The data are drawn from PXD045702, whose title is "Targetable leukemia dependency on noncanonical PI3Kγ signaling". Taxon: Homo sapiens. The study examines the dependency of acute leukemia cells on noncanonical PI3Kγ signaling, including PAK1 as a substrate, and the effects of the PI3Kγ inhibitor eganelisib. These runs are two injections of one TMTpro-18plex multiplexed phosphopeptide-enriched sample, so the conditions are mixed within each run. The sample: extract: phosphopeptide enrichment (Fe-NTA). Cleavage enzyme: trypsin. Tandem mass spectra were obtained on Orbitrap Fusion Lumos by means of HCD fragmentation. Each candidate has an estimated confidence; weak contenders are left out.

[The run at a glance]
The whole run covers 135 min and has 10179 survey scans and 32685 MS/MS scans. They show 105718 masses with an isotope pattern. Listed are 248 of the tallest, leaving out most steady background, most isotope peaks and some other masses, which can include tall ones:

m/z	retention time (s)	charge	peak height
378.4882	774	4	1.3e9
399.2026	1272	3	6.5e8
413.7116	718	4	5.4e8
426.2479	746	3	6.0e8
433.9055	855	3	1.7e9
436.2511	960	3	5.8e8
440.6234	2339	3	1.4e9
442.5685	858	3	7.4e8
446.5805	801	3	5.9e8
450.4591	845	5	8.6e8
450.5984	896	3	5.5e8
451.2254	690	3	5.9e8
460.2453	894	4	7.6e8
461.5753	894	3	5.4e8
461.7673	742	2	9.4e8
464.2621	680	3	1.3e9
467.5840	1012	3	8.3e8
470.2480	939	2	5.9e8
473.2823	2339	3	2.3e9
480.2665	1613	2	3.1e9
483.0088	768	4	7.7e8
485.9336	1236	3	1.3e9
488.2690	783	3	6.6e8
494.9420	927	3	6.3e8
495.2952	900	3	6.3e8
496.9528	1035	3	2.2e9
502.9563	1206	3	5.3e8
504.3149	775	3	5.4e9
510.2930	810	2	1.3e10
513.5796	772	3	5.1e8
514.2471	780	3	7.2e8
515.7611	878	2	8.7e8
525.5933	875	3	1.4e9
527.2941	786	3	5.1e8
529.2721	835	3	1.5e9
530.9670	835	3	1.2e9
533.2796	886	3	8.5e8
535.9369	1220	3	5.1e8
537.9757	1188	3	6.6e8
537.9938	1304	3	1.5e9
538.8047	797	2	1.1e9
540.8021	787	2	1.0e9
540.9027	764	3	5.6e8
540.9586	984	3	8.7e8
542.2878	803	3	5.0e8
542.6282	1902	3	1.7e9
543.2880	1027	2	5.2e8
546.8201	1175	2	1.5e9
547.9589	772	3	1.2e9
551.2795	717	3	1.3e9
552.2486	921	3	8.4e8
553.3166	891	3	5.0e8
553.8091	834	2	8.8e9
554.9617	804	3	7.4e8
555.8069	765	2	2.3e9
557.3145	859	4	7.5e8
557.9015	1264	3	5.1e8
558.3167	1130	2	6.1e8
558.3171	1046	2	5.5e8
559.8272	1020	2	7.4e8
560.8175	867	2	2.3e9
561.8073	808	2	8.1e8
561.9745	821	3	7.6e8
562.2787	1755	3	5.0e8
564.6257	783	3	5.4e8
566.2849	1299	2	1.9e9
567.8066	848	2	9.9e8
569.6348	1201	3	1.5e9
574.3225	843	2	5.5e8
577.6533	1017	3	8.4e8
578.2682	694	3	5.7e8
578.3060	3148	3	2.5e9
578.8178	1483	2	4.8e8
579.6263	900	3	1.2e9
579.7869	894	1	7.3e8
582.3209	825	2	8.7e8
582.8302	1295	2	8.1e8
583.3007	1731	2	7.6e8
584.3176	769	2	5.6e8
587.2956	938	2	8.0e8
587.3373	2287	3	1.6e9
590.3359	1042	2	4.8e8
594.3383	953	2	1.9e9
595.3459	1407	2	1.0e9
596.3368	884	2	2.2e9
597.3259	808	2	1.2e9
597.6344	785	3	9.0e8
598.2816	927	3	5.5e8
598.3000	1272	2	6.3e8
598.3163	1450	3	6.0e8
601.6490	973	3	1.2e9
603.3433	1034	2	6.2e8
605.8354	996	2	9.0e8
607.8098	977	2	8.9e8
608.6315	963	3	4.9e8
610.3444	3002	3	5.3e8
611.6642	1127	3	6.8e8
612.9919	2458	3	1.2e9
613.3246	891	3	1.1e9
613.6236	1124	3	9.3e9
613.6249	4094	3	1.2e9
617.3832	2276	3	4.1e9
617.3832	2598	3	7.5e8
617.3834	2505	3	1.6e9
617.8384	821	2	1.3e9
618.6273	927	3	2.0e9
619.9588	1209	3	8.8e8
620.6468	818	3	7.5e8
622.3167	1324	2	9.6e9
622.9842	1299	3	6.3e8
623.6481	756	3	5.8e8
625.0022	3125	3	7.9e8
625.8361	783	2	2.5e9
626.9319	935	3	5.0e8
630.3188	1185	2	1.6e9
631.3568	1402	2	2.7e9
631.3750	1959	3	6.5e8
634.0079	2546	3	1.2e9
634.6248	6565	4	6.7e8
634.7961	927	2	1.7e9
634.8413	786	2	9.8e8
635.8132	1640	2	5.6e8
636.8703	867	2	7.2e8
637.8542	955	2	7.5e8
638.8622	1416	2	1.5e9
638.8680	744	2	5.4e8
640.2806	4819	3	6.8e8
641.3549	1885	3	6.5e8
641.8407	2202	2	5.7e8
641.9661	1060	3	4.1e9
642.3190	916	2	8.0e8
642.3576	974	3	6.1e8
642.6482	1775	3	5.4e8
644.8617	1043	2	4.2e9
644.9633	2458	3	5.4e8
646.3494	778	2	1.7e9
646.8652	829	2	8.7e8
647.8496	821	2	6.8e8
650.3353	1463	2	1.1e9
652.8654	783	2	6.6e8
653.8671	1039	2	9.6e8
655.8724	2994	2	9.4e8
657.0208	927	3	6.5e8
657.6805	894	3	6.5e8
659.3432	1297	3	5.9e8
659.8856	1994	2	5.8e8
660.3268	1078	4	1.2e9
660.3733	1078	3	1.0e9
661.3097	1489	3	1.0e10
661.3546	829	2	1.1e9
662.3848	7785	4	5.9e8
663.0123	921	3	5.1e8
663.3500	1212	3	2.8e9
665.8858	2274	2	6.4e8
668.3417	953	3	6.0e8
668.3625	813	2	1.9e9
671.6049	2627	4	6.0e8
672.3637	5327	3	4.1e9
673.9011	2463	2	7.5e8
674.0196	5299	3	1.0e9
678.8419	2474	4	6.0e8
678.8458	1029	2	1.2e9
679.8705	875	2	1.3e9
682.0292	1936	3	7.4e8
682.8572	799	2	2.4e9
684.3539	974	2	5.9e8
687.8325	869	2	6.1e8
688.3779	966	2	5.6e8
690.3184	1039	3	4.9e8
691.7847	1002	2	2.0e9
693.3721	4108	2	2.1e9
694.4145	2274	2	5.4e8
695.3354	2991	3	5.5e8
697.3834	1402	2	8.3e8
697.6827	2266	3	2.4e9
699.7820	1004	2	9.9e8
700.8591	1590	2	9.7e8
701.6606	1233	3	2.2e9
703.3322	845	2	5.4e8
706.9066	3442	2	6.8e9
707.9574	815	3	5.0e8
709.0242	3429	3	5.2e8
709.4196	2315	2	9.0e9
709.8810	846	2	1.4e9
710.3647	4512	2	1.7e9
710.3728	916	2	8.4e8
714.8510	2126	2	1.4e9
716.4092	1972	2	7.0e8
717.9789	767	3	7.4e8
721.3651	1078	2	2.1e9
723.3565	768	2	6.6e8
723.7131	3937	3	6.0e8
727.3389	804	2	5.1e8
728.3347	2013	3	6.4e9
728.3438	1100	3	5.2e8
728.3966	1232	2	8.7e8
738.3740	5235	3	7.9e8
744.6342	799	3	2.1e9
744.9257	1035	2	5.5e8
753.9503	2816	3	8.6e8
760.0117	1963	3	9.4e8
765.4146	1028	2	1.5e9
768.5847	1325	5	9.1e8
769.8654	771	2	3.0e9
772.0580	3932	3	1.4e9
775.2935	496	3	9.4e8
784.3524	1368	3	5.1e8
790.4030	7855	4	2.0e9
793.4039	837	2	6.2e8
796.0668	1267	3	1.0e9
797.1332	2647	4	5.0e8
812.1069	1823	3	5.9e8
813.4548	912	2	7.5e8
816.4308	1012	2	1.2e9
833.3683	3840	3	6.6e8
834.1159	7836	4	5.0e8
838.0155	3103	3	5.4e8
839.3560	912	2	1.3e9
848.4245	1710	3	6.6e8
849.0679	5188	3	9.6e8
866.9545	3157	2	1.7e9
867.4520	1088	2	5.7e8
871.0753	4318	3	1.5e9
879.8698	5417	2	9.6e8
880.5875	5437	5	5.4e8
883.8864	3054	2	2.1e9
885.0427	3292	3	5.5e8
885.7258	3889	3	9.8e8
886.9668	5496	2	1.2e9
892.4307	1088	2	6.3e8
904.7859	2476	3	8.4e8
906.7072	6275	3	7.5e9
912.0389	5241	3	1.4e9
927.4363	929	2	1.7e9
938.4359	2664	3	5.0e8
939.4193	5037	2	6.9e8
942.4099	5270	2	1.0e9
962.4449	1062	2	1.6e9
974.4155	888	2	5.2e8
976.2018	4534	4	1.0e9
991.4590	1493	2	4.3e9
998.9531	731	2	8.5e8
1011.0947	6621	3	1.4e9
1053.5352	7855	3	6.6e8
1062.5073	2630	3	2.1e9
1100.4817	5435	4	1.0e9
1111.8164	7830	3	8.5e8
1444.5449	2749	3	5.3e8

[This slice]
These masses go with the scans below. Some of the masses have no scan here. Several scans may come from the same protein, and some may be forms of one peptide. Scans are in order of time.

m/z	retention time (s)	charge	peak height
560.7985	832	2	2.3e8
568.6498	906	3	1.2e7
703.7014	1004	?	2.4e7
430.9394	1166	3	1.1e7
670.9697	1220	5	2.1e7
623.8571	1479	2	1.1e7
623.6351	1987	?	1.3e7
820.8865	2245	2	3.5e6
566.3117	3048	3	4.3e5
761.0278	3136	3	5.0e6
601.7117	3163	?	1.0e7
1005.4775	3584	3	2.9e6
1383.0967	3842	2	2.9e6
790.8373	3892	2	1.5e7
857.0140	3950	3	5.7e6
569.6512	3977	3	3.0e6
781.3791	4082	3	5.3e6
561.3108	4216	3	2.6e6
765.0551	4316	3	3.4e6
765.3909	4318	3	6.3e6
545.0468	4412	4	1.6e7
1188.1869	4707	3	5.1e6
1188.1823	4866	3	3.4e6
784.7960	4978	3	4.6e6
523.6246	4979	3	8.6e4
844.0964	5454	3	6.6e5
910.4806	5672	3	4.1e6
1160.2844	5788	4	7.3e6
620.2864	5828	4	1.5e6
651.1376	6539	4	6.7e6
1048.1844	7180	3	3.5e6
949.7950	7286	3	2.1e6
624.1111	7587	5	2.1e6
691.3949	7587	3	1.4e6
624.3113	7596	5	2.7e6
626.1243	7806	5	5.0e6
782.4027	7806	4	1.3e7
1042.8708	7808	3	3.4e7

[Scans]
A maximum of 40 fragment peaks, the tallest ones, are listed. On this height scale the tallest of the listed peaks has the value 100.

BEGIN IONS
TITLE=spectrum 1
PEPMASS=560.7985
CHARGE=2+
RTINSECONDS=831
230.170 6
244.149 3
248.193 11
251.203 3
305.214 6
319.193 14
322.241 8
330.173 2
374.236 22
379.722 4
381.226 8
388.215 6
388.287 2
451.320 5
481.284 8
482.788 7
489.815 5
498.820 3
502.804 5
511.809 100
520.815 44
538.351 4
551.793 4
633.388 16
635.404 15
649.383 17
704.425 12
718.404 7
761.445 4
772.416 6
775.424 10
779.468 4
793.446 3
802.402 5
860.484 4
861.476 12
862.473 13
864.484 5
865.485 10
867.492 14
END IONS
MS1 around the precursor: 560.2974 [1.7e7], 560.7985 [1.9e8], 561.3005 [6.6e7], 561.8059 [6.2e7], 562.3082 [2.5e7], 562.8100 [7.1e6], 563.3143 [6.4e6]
What it could be: no peptide assigned

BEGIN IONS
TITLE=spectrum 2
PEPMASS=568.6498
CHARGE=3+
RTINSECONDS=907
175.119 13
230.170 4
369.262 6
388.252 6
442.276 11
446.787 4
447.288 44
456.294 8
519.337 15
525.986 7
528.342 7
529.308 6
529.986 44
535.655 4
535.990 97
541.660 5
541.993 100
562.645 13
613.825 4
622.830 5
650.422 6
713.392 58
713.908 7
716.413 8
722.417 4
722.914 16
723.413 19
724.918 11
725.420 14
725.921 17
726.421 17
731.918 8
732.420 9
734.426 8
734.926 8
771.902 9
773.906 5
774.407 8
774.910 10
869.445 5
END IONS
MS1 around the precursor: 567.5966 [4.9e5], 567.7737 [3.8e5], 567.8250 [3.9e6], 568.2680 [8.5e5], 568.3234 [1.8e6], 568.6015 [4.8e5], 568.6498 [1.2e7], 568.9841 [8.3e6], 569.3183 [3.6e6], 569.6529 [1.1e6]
What it could be: {"(+304.21)-K(+304.21)SS(+79.97)PSSPAVR": "95%", "(+304.21)-K(+304.21)S(+79.97)SPSSPAVR": "5%"}
From: Trafficking protein particle complex subunit 14 (TRAPPC14, Q8WVR3)
Assigned peaks, assuming the first:
175.119  y1 +R
442.276  y4 +PAV
529.308  y5 +S
713.392  y7 +PS
369.262  b1++ +(+304.21)-K(+304.21)
869.445  y9-H3PO4
447.288  b3-H3PO4++
622.830  b6-H2O++
535.990  prec-H3PO4+++
562.645  prec-H2O+++

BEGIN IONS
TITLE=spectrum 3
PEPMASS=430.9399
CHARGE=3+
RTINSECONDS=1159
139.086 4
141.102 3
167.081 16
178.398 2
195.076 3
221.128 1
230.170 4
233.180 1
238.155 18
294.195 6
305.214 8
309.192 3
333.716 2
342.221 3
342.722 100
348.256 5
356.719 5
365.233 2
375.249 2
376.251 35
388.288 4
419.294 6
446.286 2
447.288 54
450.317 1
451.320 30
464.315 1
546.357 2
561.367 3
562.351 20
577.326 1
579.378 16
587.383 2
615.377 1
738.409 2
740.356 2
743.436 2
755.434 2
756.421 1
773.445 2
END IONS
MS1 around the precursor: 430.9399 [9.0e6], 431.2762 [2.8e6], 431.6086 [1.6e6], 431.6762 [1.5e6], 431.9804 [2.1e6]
What it could be: {"(+304.21)-AAPAQPK(+304.21)": "99%"}
From: RNA helicase aquarius (AQR, O60306)
Assigned peaks:
451.320  y1 +K(+304.21)
376.251  b1 +(+304.21)-A
447.288  b2 +A
615.377  b4 +PA
743.436  b5 +Q
348.256  a1
419.294  a2
587.383  a4
305.214  cleaved tag

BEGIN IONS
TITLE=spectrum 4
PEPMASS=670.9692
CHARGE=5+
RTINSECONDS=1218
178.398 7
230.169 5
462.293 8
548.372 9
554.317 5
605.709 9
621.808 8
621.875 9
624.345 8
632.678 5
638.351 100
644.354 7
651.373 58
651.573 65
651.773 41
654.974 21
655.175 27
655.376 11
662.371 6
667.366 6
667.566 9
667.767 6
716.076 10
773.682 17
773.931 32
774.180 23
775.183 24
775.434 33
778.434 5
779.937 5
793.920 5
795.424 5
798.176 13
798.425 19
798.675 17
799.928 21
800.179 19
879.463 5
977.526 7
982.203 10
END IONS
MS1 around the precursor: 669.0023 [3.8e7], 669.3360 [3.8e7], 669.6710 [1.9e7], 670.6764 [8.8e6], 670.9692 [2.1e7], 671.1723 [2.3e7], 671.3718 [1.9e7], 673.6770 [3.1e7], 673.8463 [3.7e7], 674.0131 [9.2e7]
What it could be: {"(+304.21)-K(+304.21)ADS(+79.97)DSEDK(+304.21)GEESK(+304.21)PK(+304.21)": "80%", "(+304.21)-K(+304.21)ADSDS(+79.97)EDK(+304.21)GEESK(+304.21)PK(+304.21)": "5%"}
From: Chromobox protein homolog 1 (CBX1, P83916)
Assigned peaks, assuming the first:
548.372  y2 +PK(+304.21)
605.709  y8+++
716.076  y11+++ +SED
462.293  b3++ +(+304.21)-K(+304.21)AD
554.317  b5-H3PO4++
651.373  prec-H3PO4^5
667.366  prec-H2O^5
667.566  prec-NH3^5
651.573  prec-H3PO4^5 iso1
651.773  prec-H3PO4^5 iso2
667.767  prec-NH3^5 iso1

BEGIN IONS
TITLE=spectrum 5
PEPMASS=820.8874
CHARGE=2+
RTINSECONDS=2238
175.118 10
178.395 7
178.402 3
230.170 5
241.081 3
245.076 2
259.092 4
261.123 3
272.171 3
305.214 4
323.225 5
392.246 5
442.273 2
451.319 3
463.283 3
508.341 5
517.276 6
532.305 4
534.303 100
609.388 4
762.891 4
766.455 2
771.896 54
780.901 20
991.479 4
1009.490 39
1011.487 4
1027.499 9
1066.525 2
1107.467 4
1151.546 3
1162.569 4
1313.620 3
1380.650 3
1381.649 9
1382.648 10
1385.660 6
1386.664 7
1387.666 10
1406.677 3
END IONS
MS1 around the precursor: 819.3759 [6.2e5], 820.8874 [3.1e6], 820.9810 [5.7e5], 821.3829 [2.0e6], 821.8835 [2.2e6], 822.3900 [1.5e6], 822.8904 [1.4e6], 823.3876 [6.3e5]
What it could be: {"(+304.21)-SAS(+79.97)FNTDPYVR": "99%"}
From: Protein argonaute-2 (AGO2, Q9UKV8)
Assigned peaks:
175.118  y1 +R
534.303  y4 +PYV
1011.487  y8
392.246  b1 +(+304.21)-S
463.283  b2 +A
1107.467  b7
517.276  y4-NH3
1151.546  y10-H3PO4
532.305  b3-H3PO4
1009.490  b7-H3PO4
771.896  prec-H3PO4++
261.123  int. PY
305.214  cleaved tag

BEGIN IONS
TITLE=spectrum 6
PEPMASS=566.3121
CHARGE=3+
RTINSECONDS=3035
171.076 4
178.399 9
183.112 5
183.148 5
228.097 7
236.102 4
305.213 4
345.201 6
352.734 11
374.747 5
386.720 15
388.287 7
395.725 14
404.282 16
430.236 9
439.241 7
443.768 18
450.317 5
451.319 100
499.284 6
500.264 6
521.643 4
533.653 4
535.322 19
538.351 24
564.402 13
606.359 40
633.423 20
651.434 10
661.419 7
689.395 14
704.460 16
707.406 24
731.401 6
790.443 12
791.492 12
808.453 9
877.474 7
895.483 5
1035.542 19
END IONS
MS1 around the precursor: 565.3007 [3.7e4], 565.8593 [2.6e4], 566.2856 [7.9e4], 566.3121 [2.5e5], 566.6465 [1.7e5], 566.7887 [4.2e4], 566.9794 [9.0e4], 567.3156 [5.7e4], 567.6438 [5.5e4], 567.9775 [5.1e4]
What it could be: {"(+304.21)-VMATTSAS(+79.97)LK(+304.21)": "98%"}
From: CAP-Gly domain-containing linker protein 1 (CLIP1, P30622)
Assigned peaks:
451.319  y1 +K(+304.21)
564.402  y2 +L
731.401  y3 +S(+79.97)
404.282  b1 +(+304.21)-V
535.322  b2 +M
606.359  b3 +A
707.406  b4 +T
808.453  b5 +T
895.483  b6 +S
633.423  y3-H3PO4
704.460  y4-H3PO4
352.734  y4-H3PO4++
791.492  y5-H3PO4
689.395  b4-H2O
790.443  b5-H2O
877.474  b6-H2O
1035.542  b8-H3PO4
533.653  prec-H3PO4+++
305.213  cleaved tag

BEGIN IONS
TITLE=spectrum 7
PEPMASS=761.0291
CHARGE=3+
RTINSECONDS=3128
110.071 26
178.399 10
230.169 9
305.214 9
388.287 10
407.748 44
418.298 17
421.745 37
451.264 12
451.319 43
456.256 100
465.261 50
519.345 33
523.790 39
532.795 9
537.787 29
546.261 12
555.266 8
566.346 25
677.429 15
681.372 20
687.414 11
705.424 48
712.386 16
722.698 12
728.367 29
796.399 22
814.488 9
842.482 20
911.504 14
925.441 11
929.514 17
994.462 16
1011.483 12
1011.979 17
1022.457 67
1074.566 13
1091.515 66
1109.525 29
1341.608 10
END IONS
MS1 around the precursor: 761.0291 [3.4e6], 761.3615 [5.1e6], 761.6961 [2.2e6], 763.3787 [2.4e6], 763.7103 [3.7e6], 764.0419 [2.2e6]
What it could be: {"(+304.21)-LTWHSYPS(+79.97)EDDDK(+304.21)": "55%", "(+304.21)-LTWHS(+79.97)YPSEDDDK(+304.21)": "45%"}
From: Chromobox protein homolog 1 (CBX1, P83916)
Assigned peaks, assuming the first:
451.319  y1 +K(+304.21)
566.346  y2 +D
681.372  y3 +D
796.399  y4 +D
925.441  y5 +E
418.298  b1 +(+304.21)-L
519.345  b2 +T
705.424  b3 +W
842.482  b4 +H
421.745  b4++
929.514  b5 +S
465.261  b5++
994.462  y6-H3PO4
1091.515  y7-H3PO4
546.261  y7-H3PO4++
1341.608  y9-H3PO4
687.414  b3-H2O
911.504  b5-H2O
456.256  b5-H2O++
1074.566  b6-H2O
537.787  b6-H2O++
677.429  a3
814.488  a4
728.367  prec-H3PO4+++
110.071  H immonium
305.214  cleaved tag

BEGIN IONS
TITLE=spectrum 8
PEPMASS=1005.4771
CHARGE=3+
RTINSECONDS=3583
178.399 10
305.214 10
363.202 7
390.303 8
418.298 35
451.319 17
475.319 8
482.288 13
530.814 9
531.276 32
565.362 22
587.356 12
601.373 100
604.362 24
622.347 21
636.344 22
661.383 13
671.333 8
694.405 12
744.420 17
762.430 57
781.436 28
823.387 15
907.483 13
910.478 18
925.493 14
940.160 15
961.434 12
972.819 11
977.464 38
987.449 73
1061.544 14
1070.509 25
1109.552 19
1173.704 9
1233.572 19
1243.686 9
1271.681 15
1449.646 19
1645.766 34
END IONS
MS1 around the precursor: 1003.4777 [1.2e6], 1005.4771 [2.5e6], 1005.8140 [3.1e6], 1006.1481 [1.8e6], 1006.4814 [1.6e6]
What it could be: {"(+304.21)-RAS(+79.97)PPVS(+79.97)PIPVSEYC(+57.02)ESENK(+304.21)": "99%"}
From: Centrosomal protein kizuna (KIZ, Q2M2Z5)
Assigned peaks:
451.319  y1 +K(+304.21)
565.362  y2 +N
694.405  y3 +E
781.436  y4 +S
910.478  y5 +E
1070.509  y6 +C(+57.02)
1233.572  y7 +Y
1449.646  y9 +SE
1645.766  y11 +PV
823.387  y11++
1109.552  y17-H3PO4++
601.373  b3-H3PO4
1061.544  b7-H3PO4
531.276  b7-H3PO4++
1271.681  b9-H3PO4
636.344  b9-H3PO4++
972.819  prec-H3PO4+++
305.214  cleaved tag

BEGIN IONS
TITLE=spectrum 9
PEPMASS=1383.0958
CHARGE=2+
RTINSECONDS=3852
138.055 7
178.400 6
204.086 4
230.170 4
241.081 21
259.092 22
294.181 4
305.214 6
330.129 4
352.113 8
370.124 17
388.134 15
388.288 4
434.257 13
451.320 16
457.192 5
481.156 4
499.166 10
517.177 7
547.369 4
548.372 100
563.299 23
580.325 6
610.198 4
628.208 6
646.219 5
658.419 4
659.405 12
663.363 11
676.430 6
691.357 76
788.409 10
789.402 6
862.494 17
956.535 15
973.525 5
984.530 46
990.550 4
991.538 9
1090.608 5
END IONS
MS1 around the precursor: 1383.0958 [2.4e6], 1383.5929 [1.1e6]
What it could be: not identified

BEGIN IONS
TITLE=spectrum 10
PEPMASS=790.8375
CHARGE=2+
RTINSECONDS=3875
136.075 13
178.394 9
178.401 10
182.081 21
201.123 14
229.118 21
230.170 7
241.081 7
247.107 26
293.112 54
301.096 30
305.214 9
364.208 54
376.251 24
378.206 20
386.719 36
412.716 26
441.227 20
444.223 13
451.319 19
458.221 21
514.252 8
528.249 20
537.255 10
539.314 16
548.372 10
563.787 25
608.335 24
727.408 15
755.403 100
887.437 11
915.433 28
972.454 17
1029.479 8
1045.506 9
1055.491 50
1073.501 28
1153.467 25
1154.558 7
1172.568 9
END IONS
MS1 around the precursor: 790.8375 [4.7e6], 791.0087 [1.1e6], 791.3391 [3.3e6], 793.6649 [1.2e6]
What it could be: {"(+304.21)-AYS(+79.97)FC(+57.02)GTVEY": "99%"}
From: Ribosomal protein S6 kinase alpha-3 (RPS6KA3, P51812) (or a close relative)
Assigned peaks:
182.081  y1 +Y
376.251  b1 +(+304.21)-A
539.314  b2 +Y
293.112  y2-H2O
608.335  b3-H3PO4
755.403  b4-H3PO4
915.433  b5-H3PO4
972.454  b6-H3PO4
1073.501  b7-H3PO4
1153.467  b7-H2O
1172.568  b8-H3PO4
201.123  int. TV
229.118  int. VE
136.075  Y immonium
305.214  cleaved tag

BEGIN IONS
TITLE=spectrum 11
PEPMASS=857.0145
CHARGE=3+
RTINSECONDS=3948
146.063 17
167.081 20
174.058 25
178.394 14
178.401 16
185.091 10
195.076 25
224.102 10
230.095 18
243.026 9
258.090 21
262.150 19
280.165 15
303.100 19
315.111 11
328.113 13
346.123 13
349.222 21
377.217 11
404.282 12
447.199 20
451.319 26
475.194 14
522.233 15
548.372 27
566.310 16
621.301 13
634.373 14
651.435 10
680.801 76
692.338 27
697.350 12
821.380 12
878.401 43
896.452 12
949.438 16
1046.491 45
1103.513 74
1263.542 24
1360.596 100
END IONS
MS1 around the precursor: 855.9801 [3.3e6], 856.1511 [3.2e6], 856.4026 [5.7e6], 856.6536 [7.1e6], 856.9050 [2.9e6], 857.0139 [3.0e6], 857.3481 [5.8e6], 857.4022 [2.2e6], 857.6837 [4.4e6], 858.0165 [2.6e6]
What it could be: {"(+42.01)-METDES(+79.97)PSPLPC(+57.02)GPAGEAVMESR": "50%", "(+42.01)-METDESPS(+79.97)PLPC(+57.02)GPAGEAVMESR": "45%"}
From: Microprocessor complex subunit DGCR8 (DGCR8, Q8WYQ5)
Assigned peaks, assuming the first:
262.150  y2 +SR
522.233  y4 +ME
621.301  y5 +V
692.338  y6 +A
821.380  y7 +E
878.401  y8 +G
949.438  y9 +A
1046.491  y10 +P
1103.513  y11 +G
1263.542  y12 +C(+57.02)
1360.596  y13 +P
680.801  y13++
174.058  b1 +(+42.01)-M
303.100  b2 +E
146.063  a1
167.081  int. PS-H2O
185.091  int. PS
230.095  int. PC(+57.02)-CO
258.090  int. PC(+57.02)
315.111  int. PC(+57.02)G
328.113  int. ETD-H2O
346.123  int. ETD

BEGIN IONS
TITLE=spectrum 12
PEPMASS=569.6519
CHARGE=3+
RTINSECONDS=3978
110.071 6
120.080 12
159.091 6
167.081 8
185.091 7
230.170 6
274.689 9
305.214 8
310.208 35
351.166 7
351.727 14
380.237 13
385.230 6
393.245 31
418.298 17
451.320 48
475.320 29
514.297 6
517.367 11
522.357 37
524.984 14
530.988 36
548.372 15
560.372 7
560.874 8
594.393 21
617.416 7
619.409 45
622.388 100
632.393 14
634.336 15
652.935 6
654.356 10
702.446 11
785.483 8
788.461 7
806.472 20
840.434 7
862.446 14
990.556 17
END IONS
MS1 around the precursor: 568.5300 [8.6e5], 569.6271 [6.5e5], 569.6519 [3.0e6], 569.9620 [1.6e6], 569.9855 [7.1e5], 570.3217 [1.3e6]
What it could be: {"(+304.21)-IGFPSTT(+79.97)PAK(+304.21)": "95%"}
From: CAP-Gly domain-containing linker protein 1 (CLIP1, P30622)
Assigned peaks:
451.320  y1 +K(+304.21)
522.357  y2 +A
619.409  y3 +P
310.208  y3++
418.298  b1 +(+304.21)-I
475.320  b2 +G
622.388  b3 +F
806.472  b5 +PS
702.446  y4-H3PO4
351.727  y4-H3PO4++
788.461  b5-H2O
990.556  b7-H3PO4
594.393  a3
167.081  int. PS-H2O
185.091  int. PS
120.080  F immonium
305.214  cleaved tag

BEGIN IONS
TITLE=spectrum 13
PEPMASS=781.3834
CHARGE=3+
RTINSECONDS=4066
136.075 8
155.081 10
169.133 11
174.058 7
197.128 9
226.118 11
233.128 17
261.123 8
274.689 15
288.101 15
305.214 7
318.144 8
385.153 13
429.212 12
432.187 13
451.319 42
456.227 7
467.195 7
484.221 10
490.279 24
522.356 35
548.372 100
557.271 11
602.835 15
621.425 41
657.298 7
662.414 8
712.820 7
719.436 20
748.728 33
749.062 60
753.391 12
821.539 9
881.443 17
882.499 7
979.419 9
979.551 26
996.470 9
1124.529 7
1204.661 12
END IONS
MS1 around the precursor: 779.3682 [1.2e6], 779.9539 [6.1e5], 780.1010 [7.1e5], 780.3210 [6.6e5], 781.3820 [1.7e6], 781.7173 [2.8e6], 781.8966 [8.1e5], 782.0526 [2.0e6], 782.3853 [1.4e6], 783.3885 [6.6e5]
What it could be: {"(+42.01)-MNPVYS(+79.97)PVQPGAPYGNPK(+304.21)": "90%"}
From: Protein FAM168A (FAM168A, Q92567)
Assigned peaks:
451.319  y1 +K(+304.21)
548.372  y2 +P
274.689  y2++
662.414  y3 +N
719.436  y4 +G
882.499  y5 +Y
979.551  y6 +P
490.279  y6++
1204.661  y9 +PGA
602.835  y9++
174.058  b1 +(+42.01)-M
288.101  b2 +N
385.153  b3 +P
484.221  b4 +V
467.195  b4-NH3
456.227  a4
155.081  int. PG
169.133  int. PV-CO
197.128  int. PV
226.118  int. QP
233.128  int. PY-CO
261.123  int. PY
318.144  int. PYG
432.187  int. PYGN
136.075  Y immonium
305.214  cleaved tag

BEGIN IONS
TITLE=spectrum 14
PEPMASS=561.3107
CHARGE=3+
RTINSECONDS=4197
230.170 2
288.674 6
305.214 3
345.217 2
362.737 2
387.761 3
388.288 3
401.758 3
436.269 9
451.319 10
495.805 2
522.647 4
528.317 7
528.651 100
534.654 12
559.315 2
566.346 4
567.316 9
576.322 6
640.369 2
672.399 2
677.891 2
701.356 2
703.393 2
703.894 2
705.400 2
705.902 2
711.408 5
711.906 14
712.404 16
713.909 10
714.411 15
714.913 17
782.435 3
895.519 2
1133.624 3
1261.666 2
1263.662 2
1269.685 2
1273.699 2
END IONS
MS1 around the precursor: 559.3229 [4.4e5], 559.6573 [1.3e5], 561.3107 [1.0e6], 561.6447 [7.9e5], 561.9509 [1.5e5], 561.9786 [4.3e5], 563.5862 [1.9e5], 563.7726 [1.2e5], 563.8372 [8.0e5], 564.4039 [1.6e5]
What it could be: {"(+304.21)-RDILS(+79.97)FDK(+304.21)": "99%"}
From: Scaffold attachment factor B2 (SAFB2, Q14151)
Assigned peaks:
451.319  y1 +K(+304.21)
566.346  y2 +D
288.674  b2++ +(+304.21)-RD
345.217  b3++ +I
401.758  b4++ +L
782.435  y4-H3PO4
895.519  y5-H3PO4
559.315  b2-NH3
672.399  b3-NH3
436.269  b5-H3PO4++
1133.624  b7-H3PO4
567.316  b7-H3PO4++
528.651  prec-H3PO4+++
305.214  cleaved tag

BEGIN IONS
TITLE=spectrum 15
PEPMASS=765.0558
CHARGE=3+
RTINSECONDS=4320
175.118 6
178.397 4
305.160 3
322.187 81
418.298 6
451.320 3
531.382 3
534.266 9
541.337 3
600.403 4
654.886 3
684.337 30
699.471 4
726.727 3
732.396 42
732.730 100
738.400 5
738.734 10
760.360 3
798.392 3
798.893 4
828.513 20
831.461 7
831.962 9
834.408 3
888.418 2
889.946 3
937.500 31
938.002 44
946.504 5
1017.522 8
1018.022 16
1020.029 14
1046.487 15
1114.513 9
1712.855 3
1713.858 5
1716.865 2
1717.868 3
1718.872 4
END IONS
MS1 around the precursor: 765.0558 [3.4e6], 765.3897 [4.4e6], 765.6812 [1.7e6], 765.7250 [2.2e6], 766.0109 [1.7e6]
What it could be: {"(+304.21)-LIS(+79.97)VEPRPEQPEPDFR": "99%"}
From: Unconventional myosin-Ig (MYO1G, B0I1T2)
Assigned peaks:
175.118  y1 +R
322.187  y2 +F
534.266  y4 +PD
760.360  y6 +PE
888.418  y7 +Q
1114.513  y9 +PE
684.337  y11++ +PR
798.392  y13++ +VE
418.298  b1 +(+304.21)-L
531.382  b2 +I
305.160  y2-NH3
600.403  b3-H3PO4
699.471  b4-H3PO4
828.513  b5-H3PO4
541.337  b7-H3PO4++
831.461  b12-H3PO4++
937.500  b14-H3PO4++
732.396  prec-H3PO4+++
732.730  prec-H3PO4+++ iso1
798.893  y13++ iso1
831.962  b12-H3PO4++ iso1
938.002  b14-H3PO4++ iso1

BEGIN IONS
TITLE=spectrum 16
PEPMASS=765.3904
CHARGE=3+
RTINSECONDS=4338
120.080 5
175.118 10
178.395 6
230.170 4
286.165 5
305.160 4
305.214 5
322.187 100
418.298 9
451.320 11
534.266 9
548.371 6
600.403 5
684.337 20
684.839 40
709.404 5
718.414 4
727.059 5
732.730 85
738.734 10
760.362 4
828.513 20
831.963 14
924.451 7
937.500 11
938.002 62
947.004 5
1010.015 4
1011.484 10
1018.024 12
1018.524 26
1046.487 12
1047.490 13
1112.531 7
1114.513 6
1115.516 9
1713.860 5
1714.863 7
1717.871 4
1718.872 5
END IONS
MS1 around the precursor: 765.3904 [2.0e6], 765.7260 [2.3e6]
What it could be: {"(+304.21)-LIS(+79.97)VEPRPEQPEPDFR at M+1": "99%"}
From: Unconventional myosin-Ig (MYO1G, B0I1T2)
Assigned peaks:
175.118  y1 +R
322.187  y2 +F
534.266  y4 +PD
760.362  y6 +PE
1114.513  y9 +PEQ
684.337  y11++ +PR
418.298  b1 +(+304.21)-L
305.160  y2-NH3
600.403  b3-H3PO4
828.513  b5-H3PO4
718.414  b10-H3PO4++
937.500  b14-H3PO4++
120.080  F immonium
305.214  cleaved tag
684.839  y11++ iso1
938.002  b14-H3PO4++ iso1
1115.516  y9 iso1

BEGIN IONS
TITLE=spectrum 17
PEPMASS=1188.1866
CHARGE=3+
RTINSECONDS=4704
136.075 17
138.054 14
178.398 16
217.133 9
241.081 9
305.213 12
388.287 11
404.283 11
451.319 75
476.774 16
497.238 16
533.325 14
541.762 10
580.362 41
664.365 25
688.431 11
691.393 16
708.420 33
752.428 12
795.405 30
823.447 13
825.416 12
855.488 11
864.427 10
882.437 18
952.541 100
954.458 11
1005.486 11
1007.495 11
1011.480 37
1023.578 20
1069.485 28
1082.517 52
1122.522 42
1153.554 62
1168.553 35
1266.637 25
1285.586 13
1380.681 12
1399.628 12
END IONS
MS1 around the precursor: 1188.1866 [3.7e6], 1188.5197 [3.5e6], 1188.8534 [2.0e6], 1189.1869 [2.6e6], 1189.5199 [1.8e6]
What it could be: {"(+304.21)-VEMMSEAALNGNGDDLNNYDS(+79.97)DDQEK(+304.21)": "99%"}
From: CAP-Gly domain-containing linker protein 1 (CLIP1, P30622)
Assigned peaks:
451.319  y1 +K(+304.21)
580.362  y2 +E
708.420  y3 +Q
823.447  y4 +D
404.283  b1 +(+304.21)-V
533.325  b2 +E
664.365  b3 +M
795.405  b4 +M
882.437  b5 +S
1011.480  b6 +E
1082.517  b7 +A
1153.554  b8 +A
1266.637  b9 +L
1380.681  b10 +N
691.393  y3-NH3
1007.495  y6-H3PO4
1122.522  y7-H3PO4
1285.586  y8-H3PO4
1399.628  y9-H3PO4
864.427  b5-H2O
136.075  Y immonium
305.213  cleaved tag

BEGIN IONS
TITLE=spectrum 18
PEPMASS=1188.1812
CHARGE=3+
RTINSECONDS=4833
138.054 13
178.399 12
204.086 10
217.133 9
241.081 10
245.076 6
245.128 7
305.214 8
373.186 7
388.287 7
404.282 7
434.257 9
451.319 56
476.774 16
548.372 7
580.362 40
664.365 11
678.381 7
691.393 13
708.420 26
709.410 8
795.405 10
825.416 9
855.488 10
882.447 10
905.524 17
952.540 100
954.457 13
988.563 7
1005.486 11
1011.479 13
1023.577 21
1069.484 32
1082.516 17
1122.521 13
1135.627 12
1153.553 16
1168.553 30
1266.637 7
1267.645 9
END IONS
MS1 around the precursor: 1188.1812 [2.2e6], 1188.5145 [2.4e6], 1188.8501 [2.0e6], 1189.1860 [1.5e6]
Same precursor as scan 17, but 2 min later. Shared peaks include that scan's b4, b6, b7, b8, b9, y1, y2 and y3.
What it could be: {"(+304.21)-VEMMSEAALNGNGDDLNNYDS(+79.97)DDQEK(+304.21)": "90%"}
From: CAP-Gly domain-containing linker protein 1 (CLIP1, P30622)
Assigned peaks:
451.319  y1 +K(+304.21)
580.362  y2 +E
708.420  y3 +Q
404.282  b1 +(+304.21)-V
664.365  b3 +EM
795.405  b4 +M
1011.479  b6 +SE
1082.516  b7 +A
1153.553  b8 +A
1266.637  b9 +L
691.393  y3-NH3
1122.521  y7-H3PO4
305.214  cleaved tag
1267.645  b9 iso1

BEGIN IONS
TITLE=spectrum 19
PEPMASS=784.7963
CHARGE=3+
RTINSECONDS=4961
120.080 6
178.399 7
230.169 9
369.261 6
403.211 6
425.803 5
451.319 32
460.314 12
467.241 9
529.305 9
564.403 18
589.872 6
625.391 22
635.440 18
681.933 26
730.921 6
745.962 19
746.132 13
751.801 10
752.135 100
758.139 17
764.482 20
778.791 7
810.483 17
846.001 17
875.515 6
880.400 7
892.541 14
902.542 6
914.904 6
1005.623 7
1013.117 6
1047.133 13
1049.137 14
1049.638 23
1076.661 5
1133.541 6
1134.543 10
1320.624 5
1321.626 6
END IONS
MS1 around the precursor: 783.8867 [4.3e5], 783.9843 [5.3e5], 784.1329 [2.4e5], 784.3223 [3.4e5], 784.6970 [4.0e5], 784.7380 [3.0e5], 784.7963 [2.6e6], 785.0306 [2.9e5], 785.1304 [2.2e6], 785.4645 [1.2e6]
What it could be: {"(+304.21)-K(+304.21)IS(+79.97)GTTALQEALK(+304.21)": "95%"}
From: CAP-Gly domain-containing linker protein 1 (CLIP1, P30622) (or a close relative)
Assigned peaks:
451.319  y1 +K(+304.21)
564.403  y2 +L
635.440  y3 +A
764.482  y4 +E
892.541  y5 +Q
1005.623  y6 +L
1076.661  y7 +A
369.261  b1++ +(+304.21)-K(+304.21)
425.803  b2++ +I
730.921  b8++
875.515  y5-NH3
460.314  b3-H3PO4++
529.305  b4-NH3++
589.872  b6-H3PO4++
625.391  b7-H3PO4++
681.933  b8-H3PO4++
745.962  b9-H3PO4++
810.483  b10-H3PO4++
846.001  b11-H3PO4++
902.542  b12-H3PO4++
752.135  prec-H3PO4+++
778.791  prec-H2O+++

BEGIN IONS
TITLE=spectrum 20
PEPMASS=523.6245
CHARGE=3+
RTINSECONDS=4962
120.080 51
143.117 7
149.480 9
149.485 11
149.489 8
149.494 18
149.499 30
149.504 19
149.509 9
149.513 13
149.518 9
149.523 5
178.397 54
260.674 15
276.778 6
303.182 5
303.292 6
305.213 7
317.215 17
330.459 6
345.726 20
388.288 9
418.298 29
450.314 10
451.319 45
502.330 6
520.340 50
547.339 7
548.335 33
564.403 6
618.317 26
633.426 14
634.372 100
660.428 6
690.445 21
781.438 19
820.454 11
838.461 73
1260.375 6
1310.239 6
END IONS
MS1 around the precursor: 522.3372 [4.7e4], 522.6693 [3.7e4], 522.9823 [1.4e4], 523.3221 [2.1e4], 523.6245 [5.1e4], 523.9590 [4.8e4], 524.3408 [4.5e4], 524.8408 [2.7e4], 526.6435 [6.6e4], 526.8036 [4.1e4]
What it could be: {"(+304.21)-LTDFGLS(+79.97)K(+304.21)": "45%", "(+304.21)-ITDFGLS(+79.97)K(+304.21)": "45%"}
From: Ribosomal protein S6 kinase alpha-3 (RPS6KA3, P51812) (or a close relative)
Assigned peaks, assuming the first:
451.319  y1 +K(+304.21)
618.317  y2 +S(+79.97)
418.298  b1 +(+304.21)-L
634.372  b3 +TD
781.438  b4 +F
838.461  b5 +G
520.340  y2-H3PO4
260.674  y2-H3PO4++
633.426  y3-H3PO4
317.215  y3-H3PO4++
690.445  y4-H3PO4
345.726  y4-H3PO4++
820.454  b5-H2O
120.080  F immonium
305.213  cleaved tag

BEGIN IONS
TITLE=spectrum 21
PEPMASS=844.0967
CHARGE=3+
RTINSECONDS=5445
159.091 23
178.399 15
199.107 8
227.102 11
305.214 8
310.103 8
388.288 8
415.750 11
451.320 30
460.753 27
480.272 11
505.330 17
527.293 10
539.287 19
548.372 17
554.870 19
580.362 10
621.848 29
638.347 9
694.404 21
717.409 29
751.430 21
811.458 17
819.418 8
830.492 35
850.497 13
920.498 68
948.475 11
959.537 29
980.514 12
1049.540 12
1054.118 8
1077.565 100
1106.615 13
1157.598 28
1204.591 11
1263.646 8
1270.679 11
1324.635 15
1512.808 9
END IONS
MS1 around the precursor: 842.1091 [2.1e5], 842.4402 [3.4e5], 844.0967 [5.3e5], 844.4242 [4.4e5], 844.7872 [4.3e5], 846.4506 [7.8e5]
What it could be: {"(+304.21)-VTPDIEES(+79.97)LLEPENEK(+304.21)": "99%"}
From: Scaffold attachment factor B2 (SAFB2, Q14151)
Assigned peaks:
451.320  y1 +K(+304.21)
580.362  y2 +E
694.404  y3 +N
920.498  y5 +PE
460.753  y5++
1049.540  y6 +E
505.330  b2 +(+304.21)-VT
717.409  b4 +PD
830.492  b5 +I
959.537  b6 +E
1157.598  b8-H3PO4
1270.679  b9-H3PO4
1512.808  b11-H3PO4
199.107  int. TP
227.102  int. EP
305.214  cleaved tag

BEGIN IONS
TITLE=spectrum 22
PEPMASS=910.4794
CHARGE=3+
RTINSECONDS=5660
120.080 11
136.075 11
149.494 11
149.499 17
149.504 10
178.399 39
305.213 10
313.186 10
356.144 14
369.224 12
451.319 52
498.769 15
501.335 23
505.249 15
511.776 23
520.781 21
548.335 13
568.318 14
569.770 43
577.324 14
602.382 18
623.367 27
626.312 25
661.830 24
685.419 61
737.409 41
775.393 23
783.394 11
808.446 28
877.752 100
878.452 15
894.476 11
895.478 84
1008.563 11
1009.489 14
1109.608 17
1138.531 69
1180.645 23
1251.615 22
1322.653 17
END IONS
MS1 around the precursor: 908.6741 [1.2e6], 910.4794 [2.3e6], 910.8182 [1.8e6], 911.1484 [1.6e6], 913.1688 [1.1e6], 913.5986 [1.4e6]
What it could be: {"(+304.21)-PVTT(+79.97)PEEIAQVATISANGDK(+304.21)": "98%"}
From: 60 kDa heat shock protein, mitochondrial (HSPD1, P10809)
Assigned peaks:
451.319  y1 +K(+304.21)
623.367  y3 +GD
737.409  y4 +N
808.446  y5 +A
895.478  y6 +S
1008.563  y7 +I
1109.608  y8 +T
1180.645  y9 +A
501.335  b2 +(+304.21)-PV
602.382  b3 +T
783.394  b4 +T(+79.97)
1009.489  b6 +PE
1138.531  b7 +E
1251.615  b8 +I
1322.653  b9 +A
548.335  y2-H2O
878.452  y6-NH3
685.419  b4-H3PO4
313.186  int. IAQ
356.144  int. PEE
305.213  cleaved tag

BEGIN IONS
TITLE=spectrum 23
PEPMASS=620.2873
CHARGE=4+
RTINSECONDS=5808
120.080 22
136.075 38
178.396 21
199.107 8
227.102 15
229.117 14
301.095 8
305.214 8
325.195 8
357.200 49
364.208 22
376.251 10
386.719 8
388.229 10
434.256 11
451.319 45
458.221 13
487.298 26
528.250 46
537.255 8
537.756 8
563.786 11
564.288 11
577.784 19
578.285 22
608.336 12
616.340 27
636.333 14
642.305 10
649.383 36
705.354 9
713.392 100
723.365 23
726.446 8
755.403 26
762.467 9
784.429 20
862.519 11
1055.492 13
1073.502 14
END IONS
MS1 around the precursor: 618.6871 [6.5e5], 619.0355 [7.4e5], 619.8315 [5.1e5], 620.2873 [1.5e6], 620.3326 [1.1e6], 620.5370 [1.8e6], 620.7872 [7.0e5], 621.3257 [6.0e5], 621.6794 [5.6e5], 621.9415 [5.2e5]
What it could be: {"(+304.21)-AYS(+79.97)FC(+57.02)GTVEYMAPEVVNR at M+1": "98%"}
From: Ribosomal protein S6 kinase alpha-3 (RPS6KA3, P51812) (or a close relative)
Assigned peaks:
388.229  y3 +VNR
487.298  y4 +V
616.340  y5 +E
713.392  y6 +P
357.200  y6++
784.429  y7 +A
376.251  b1 +(+304.21)-A
608.336  b3-H3PO4
755.403  b4-H3PO4
1073.502  b7-H3PO4
199.107  int. PE-CO
227.102  int. PE
229.117  int. VE
120.080  F immonium
136.075  Y immonium
305.214  cleaved tag

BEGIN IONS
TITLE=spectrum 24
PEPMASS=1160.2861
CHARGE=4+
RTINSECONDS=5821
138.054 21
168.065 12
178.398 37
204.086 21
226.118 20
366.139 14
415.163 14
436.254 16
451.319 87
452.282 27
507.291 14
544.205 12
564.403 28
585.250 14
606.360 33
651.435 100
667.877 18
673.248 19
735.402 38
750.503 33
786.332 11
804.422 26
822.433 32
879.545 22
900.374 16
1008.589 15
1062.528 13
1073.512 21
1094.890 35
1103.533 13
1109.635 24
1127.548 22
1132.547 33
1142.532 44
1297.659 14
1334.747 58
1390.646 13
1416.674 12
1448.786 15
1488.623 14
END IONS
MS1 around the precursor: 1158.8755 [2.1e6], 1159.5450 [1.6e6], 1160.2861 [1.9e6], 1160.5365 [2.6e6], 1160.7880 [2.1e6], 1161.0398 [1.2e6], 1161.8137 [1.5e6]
What it could be: {"(+304.21)-MAVESPS(+79.97)DSAENGQQIMDEPMGEEEINPQTEEVSIK(+304.21) at M+1": "55%", "(+304.21)-MAVESPSDS(+79.97)AENGQQIMDEPMGEEEINPQTEEVSIK(+304.21) at M+1": "20%", "(+304.21)-MAVES(+79.97)PSDSAENGQQIMDEPMGEEEINPQTEEVSIK(+304.21) at M+1": "10%"}
From: Ribosomal protein S6 kinase alpha-3 (RPS6KA3, P51812)
Assigned peaks, assuming the first:
451.319  y1 +K(+304.21)
564.403  y2 +I
651.435  y3 +S
750.503  y4 +V
879.545  y5 +E
1008.589  y6 +E
1109.635  y7 +T
1334.747  y9 +PQ
667.877  y9++
1448.786  y10 +N
436.254  b1 +(+304.21)-M
507.291  b2 +A
606.360  b3 +V
735.402  b4 +E
822.433  b5 +S
1488.623  b11
1416.674  y22-H2O++
804.422  b5-H2O
1103.533  b8-H3PO4
1390.646  b11-H3PO4
226.118  int. PQ
415.163  int. EPMG
544.205  int. PMGEE
585.250  int. PQTEE
673.248  int. PMGEEE

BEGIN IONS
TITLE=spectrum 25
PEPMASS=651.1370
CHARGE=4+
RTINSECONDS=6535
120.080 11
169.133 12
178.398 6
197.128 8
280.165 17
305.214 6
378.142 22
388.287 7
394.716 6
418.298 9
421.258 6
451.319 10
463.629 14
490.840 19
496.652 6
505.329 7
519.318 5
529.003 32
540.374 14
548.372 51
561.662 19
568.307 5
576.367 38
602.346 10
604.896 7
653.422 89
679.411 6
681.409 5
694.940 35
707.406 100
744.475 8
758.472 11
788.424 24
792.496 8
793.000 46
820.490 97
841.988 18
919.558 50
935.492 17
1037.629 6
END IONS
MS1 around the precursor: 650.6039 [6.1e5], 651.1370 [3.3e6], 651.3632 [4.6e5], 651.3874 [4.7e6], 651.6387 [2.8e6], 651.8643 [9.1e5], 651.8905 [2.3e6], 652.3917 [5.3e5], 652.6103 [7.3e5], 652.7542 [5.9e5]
What it could be: {"(+304.21)-LSAMLVPVT(+79.97)PEVK(+304.21)PK(+304.21)": "99%"}
From: High mobility group nucleosome-binding domain-containing protein 5 (HMGN5, P82970)
Assigned peaks:
451.319  y1 +K(+304.21)
548.372  y2 +P
490.840  y3++ +K(+304.21)
540.374  y4++ +V
604.896  y5++ +E
653.422  y6++ +P
841.988  y9++ +PVT(+79.97)
561.662  y9+++
418.298  b1 +(+304.21)-L
505.329  b2 +S
576.367  b3 +A
707.406  b4 +M
820.490  b5 +L
919.558  b6 +V
694.940  y7-H3PO4++
744.475  y8-H3PO4++
793.000  y9-H3PO4++
679.411  a4
792.496  a5
169.133  int. VP-CO
197.128  int. VP
378.142  int. PVT(+79.97)
758.472  int. PEVK(+304.21)
305.214  cleaved tag

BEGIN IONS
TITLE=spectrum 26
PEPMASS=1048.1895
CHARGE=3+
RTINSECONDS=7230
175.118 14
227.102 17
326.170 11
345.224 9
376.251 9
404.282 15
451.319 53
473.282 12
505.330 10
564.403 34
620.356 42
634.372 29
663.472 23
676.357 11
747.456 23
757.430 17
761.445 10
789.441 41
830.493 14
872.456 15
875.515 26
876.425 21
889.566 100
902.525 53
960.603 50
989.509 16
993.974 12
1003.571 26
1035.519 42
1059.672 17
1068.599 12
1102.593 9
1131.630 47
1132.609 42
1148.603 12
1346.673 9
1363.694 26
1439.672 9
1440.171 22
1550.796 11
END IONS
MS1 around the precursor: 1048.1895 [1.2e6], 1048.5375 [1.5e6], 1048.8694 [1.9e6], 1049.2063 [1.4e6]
What it could be: {"(+304.21)-AENGLLM(+15.99)T(+79.97)PC(+57.02)YTANFVAPEVLK(+304.21)": "85%"}
From: Ribosomal protein S6 kinase alpha-3 (RPS6KA3, P51812) (or a close relative)
Assigned peaks:
451.319  y1 +K(+304.21)
564.403  y2 +L
663.472  y3 +V
889.566  y5 +PE
960.603  y6 +A
1059.672  y7 +V
376.251  b1 +(+304.21)-A
676.357  b4 +ENG
789.441  b5 +L
902.525  b6 +L
761.445  a5
227.102  int. PE
326.170  int. PEV

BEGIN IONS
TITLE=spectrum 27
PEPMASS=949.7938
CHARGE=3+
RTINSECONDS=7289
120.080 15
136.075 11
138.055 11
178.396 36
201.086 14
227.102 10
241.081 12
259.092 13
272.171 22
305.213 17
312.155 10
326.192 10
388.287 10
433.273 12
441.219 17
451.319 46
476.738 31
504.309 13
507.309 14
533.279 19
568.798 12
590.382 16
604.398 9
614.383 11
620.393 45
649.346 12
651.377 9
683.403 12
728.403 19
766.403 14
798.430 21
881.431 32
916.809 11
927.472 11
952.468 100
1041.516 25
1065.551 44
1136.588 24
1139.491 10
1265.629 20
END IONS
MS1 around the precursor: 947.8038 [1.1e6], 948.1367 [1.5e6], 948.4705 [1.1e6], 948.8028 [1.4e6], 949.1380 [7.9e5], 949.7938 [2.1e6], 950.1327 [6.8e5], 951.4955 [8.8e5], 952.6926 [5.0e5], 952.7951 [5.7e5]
What it could be: {"(+304.21)-QAFDDAIAELDTLNEDS(+79.97)YK(+304.21) at M+1": "99%"}
From: 14-3-3 protein eta (YWHAH, Q04917)
Assigned peaks:
451.319  y1 +K(+304.21)
614.383  y2 +Y
1139.491  y6
433.273  b1 +(+304.21)-Q
504.309  b2 +A
651.377  b3 +F
766.403  b4 +D
881.431  b5 +D
952.468  b6 +A
1065.551  b7 +I
1136.588  b8 +A
1265.629  b9 +E
683.403  y3-H3PO4
798.430  y4-H3PO4
927.472  y5-H3PO4
1041.516  y6-H3PO4
201.086  int. AE
120.080  F immonium
136.075  Y immonium
305.213  cleaved tag

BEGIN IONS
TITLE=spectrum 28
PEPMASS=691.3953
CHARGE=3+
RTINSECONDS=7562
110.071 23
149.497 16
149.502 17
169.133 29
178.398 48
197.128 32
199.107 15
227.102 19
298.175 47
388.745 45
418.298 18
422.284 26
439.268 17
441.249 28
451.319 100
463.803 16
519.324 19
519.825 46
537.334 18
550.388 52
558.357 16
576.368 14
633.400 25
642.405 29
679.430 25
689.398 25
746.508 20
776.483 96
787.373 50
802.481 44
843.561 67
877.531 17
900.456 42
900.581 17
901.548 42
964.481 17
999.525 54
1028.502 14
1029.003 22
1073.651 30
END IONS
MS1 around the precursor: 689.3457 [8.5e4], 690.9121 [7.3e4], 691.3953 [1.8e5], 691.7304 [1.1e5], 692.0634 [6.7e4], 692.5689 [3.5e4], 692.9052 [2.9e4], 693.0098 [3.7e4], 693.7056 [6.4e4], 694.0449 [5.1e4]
Against scan 25, this peptide measures about 529.35 Da lighter. Recurring here: scan 25's b1 and y1. Shifted by that mass, divided by the ion's charge: scan 25's y6++ to 388.745 (y4++ here).
What it could be: {"(+304.21)-LS(+79.97)AMLVPVTPEVK(+304.21)": "99%"}
From: High mobility group nucleosome-binding domain-containing protein 5 (HMGN5, P82970)
Assigned peaks:
451.319  y1 +K(+304.21)
550.388  y2 +V
679.430  y3 +E
776.483  y4 +P
388.745  y4++
877.531  y5 +T
439.268  y5++
1073.651  y7 +PV
537.334  y7++
418.298  b1 +(+304.21)-L
787.373  b4 +S(+79.97)AM
900.456  b5 +L
999.525  b6 +V
558.357  b3-H3PO4
689.398  b4-H3PO4
802.481  b5-H3PO4
901.548  b6-H3PO4
169.133  int. VP-CO
197.128  int. VP
199.107  int. TP
227.102  int. PE
298.175  int. PVT
441.249  int. MLVP

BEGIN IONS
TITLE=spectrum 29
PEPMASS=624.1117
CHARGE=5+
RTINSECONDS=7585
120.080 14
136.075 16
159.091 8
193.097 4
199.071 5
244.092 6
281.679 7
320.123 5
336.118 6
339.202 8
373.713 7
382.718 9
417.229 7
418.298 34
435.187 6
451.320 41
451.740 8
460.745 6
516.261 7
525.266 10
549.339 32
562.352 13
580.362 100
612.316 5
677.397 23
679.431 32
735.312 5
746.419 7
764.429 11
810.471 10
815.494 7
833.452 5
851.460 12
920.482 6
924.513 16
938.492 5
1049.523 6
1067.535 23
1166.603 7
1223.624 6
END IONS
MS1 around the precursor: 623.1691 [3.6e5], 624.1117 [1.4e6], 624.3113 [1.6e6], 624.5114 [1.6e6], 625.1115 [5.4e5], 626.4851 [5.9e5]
What it could be: {"(+304.21)-IMQSSSEVGYDAMAGDFVNMVEK(+304.21)": "99%"}
From: 60 kDa heat shock protein, mitochondrial (HSPD1, P10809)
Assigned peaks:
451.320  y1 +K(+304.21)
580.362  y2 +E
679.431  y3 +V
810.471  y4 +M
924.513  y5 +N
418.298  b1 +(+304.21)-I
549.339  b2 +M
677.397  b3 +Q
764.429  b4 +S
851.460  b5 +S
938.492  b6 +S
1067.535  b7 +E
1166.603  b8 +V
1223.624  b9 +G
562.352  y2-H2O
281.679  y2-H2O++
746.419  b4-H2O
833.452  b5-H2O
920.482  b6-H2O
1049.523  b7-H2O
244.092  int. AGD
320.123  int. GDF
336.118  int. GYD
435.187  int. VGYD
120.080  F immonium
136.075  Y immonium

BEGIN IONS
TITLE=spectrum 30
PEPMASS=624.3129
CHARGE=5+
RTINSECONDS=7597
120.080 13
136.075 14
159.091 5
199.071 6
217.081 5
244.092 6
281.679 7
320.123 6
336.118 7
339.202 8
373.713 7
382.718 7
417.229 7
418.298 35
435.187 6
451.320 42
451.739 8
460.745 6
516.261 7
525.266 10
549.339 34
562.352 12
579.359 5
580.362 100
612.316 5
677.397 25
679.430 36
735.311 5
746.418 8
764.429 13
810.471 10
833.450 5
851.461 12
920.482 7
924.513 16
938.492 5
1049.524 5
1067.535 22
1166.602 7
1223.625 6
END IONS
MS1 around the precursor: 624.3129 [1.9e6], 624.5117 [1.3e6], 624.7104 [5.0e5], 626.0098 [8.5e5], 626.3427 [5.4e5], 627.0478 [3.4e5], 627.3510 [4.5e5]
What it could be: {"(+304.21)-IMQSSSEVGYDAMAGDFVNMVEK(+304.21) at M+1": "99%"}
From: 60 kDa heat shock protein, mitochondrial (HSPD1, P10809)
Assigned peaks:
451.320  y1 +K(+304.21)
580.362  y2 +E
679.430  y3 +V
810.471  y4 +M
924.513  y5 +N
418.298  b1 +(+304.21)-I
549.339  b2 +M
677.397  b3 +Q
764.429  b4 +S
851.461  b5 +S
938.492  b6 +S
1067.535  b7 +E
1166.602  b8 +V
1223.625  b9 +G
562.352  y2-H2O
281.679  y2-H2O++
746.418  b4-H2O
833.450  b5-H2O
920.482  b6-H2O
1049.524  b7-H2O
199.071  int. SE-H2O
217.081  int. SE
244.092  int. AGD
320.123  int. GDF
336.118  int. GYD
435.187  int. VGYD
120.080  F immonium
136.075  Y immonium

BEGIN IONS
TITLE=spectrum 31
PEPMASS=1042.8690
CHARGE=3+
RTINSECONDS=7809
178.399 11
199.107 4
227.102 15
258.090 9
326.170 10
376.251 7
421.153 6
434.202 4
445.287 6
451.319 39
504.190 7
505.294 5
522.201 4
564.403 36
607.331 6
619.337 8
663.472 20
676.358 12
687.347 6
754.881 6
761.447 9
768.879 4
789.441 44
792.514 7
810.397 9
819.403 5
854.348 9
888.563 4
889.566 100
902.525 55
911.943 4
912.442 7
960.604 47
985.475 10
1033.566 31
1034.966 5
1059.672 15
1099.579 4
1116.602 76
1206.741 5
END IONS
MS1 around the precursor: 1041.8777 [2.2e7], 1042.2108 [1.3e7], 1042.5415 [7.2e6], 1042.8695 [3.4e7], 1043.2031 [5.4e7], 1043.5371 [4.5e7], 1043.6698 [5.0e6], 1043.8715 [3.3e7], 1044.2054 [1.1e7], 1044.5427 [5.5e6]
Against scan 26, this peptide measures about 15.96 Da lighter. Recurring here: that scan's b5, b6, y1, y2, y3, y5, y6 and y7.
What it could be: {"(+304.21)-AENGLLMT(+79.97)PC(+57.02)YTANFVAPEVLK(+304.21)": "99%"}
From: Ribosomal protein S6 kinase alpha-3 (RPS6KA3, P51812) (or a close relative)
Assigned peaks:
451.319  y1 +K(+304.21)
564.403  y2 +L
663.472  y3 +V
792.514  y4 +E
889.566  y5 +P
445.287  y5++
960.604  y6 +A
1059.672  y7 +V
1206.741  y8 +F
376.251  b1 +(+304.21)-A
505.294  b2 +E
619.337  b3 +N
676.358  b4 +G
789.441  b5 +L
902.525  b6 +L
1033.566  b7 +M
1116.602  b8-H3PO4
761.447  a5
199.107  int. PE-CO
227.102  int. PE
258.090  int. PC(+57.02)
326.170  int. PEV
421.153  int. PC(+57.02)Y
434.202  int. TANF
522.201  int. PC(+57.02)YT

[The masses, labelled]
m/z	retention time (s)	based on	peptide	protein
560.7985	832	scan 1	unassigned	-
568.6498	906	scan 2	(+304.21)-K(+304.21)SS(+79.97)PSSPAVR (site uncertain)	TRAPPC14
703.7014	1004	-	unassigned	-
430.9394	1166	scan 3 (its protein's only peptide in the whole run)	(+304.21)-AAPAQPK(+304.21)	AQR (rests on one peptide)
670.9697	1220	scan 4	(+304.21)-K(+304.21)ADS(+79.97)DSEDK(+304.21)GEESK(+304.21)PK(+304.21) (site uncertain)	CBX1
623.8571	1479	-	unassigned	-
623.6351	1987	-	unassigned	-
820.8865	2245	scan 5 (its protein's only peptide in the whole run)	(+304.21)-SAS(+79.97)FNTDPYVR	AGO2 (rests on one peptide)
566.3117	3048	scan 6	(+304.21)-VMATTSAS(+79.97)LK(+304.21)	CLIP1
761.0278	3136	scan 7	(+304.21)-LTWHSYPS(+79.97)EDDDK(+304.21) (site uncertain)	CBX1
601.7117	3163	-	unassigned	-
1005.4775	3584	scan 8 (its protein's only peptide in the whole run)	(+304.21)-RAS(+79.97)PPVS(+79.97)PIPVSEYC(+57.02)ESENK(+304.21)	KIZ (rests on one peptide)
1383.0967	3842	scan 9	unassigned	-
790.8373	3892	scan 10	(+304.21)-AYS(+79.97)FC(+57.02)GTVEY	RPS6KA3 (or a close relative)
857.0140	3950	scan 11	(+42.01)-METDES(+79.97)PSPLPC(+57.02)GPAGEAVMESR (site uncertain)	DGCR8
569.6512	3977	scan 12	(+304.21)-IGFPSTT(+79.97)PAK(+304.21)	CLIP1
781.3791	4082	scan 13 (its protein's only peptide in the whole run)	(+42.01)-MNPVYS(+79.97)PVQPGAPYGNPK(+304.21)	FAM168A (rests on one peptide)
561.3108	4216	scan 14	(+304.21)-RDILS(+79.97)FDK(+304.21)	SAFB2
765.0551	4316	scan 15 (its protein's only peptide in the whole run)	(+304.21)-LIS(+79.97)VEPRPEQPEPDFR	MYO1G (rests on one peptide)
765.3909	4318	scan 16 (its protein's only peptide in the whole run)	(+304.21)-LIS(+79.97)VEPRPEQPEPDFR at M+1	MYO1G (rests on one peptide)
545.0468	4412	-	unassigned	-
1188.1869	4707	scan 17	(+304.21)-VEMMSEAALNGNGDDLNNYDS(+79.97)DDQEK(+304.21)	CLIP1
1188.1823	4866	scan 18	(+304.21)-VEMMSEAALNGNGDDLNNYDS(+79.97)DDQEK(+304.21)	CLIP1
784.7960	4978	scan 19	(+304.21)-K(+304.21)IS(+79.97)GTTALQEALK(+304.21)	CLIP1 (or a close relative)
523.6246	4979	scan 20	(+304.21)-LTDFGLS(+79.97)K(+304.21) (I or L uncertain)	RPS6KA3 (or a close relative)
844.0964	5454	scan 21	(+304.21)-VTPDIEES(+79.97)LLEPENEK(+304.21)	SAFB2
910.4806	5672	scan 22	(+304.21)-PVTT(+79.97)PEEIAQVATISANGDK(+304.21)	HSPD1
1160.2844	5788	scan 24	(+304.21)-MAVESPS(+79.97)DSAENGQQIMDEPMGEEEINPQTEEVSIK(+304.21) at M+1 (site uncertain)	RPS6KA3
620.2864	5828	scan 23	(+304.21)-AYS(+79.97)FC(+57.02)GTVEYMAPEVVNR at M+1	RPS6KA3 (or a close relative)
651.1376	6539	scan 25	(+304.21)-LSAMLVPVT(+79.97)PEVK(+304.21)PK(+304.21)	HMGN5
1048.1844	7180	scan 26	(+304.21)-AENGLLM(+15.99)T(+79.97)PC(+57.02)YTANFVAPEVLK(+304.21)	RPS6KA3 (or a close relative)
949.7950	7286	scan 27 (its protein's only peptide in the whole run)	(+304.21)-QAFDDAIAELDTLNEDS(+79.97)YK(+304.21) at M+1	YWHAH (rests on one peptide)
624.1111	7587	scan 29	(+304.21)-IMQSSSEVGYDAMAGDFVNMVEK(+304.21)	HSPD1
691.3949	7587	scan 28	(+304.21)-LS(+79.97)AMLVPVTPEVK(+304.21)	HMGN5
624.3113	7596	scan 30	(+304.21)-IMQSSSEVGYDAMAGDFVNMVEK(+304.21) at M+1	HSPD1
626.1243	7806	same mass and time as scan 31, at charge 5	(+304.21)-AENGLLMT(+79.97)PC(+57.02)YTANFVAPEVLK(+304.21)	RPS6KA3 (or a close relative)
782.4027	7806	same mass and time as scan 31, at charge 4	(+304.21)-AENGLLMT(+79.97)PC(+57.02)YTANFVAPEVLK(+304.21)	RPS6KA3 (or a close relative)
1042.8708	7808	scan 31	(+304.21)-AENGLLMT(+79.97)PC(+57.02)YTANFVAPEVLK(+304.21)	RPS6KA3 (or a close relative)

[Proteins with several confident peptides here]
- Scans 4 and 7: 2 peptides of Chromobox protein homolog 1 (CBX1, P83916). These scans cover residues 86-101 and 168-180 of its 185 residues.
- Scans 6, 12, 17, 18 and 19: 4 peptides of CAP-Gly domain-containing linker protein 1 (CLIP1, P30622). These scans cover residues 281-290, 299-308, 346-358 and 1344-1369 of its 1438 residues. 1 of the peptides could also come from a close relative.
- Scans 10, 20, 23, 24, 26 and 31: 5 peptides of Ribosomal protein S6 kinase alpha-3 (RPS6KA3, P51812). These scans cover residues 13-48, 209-216, 225-242 and 570-591 of its 740 residues. 4 of the peptides could also come from a close relative.
- Scans 14 and 21: 2 peptides of Scaffold attachment factor B2 (SAFB2, Q14151). These scans cover residues 200-215 and 609-616 of its 953 residues.
- Scans 22, 29 and 30: 2 peptides of 60 kDa heat shock protein, mitochondrial (HSPD1, P10809). These scans cover residues 161-180 and 494-516 of its 573 residues.
- Scans 25 and 28: 2 peptides of High mobility group nucleosome-binding domain-containing protein 5 (HMGN5, P82970). These scans cover residues 23-37 of its 282 residues.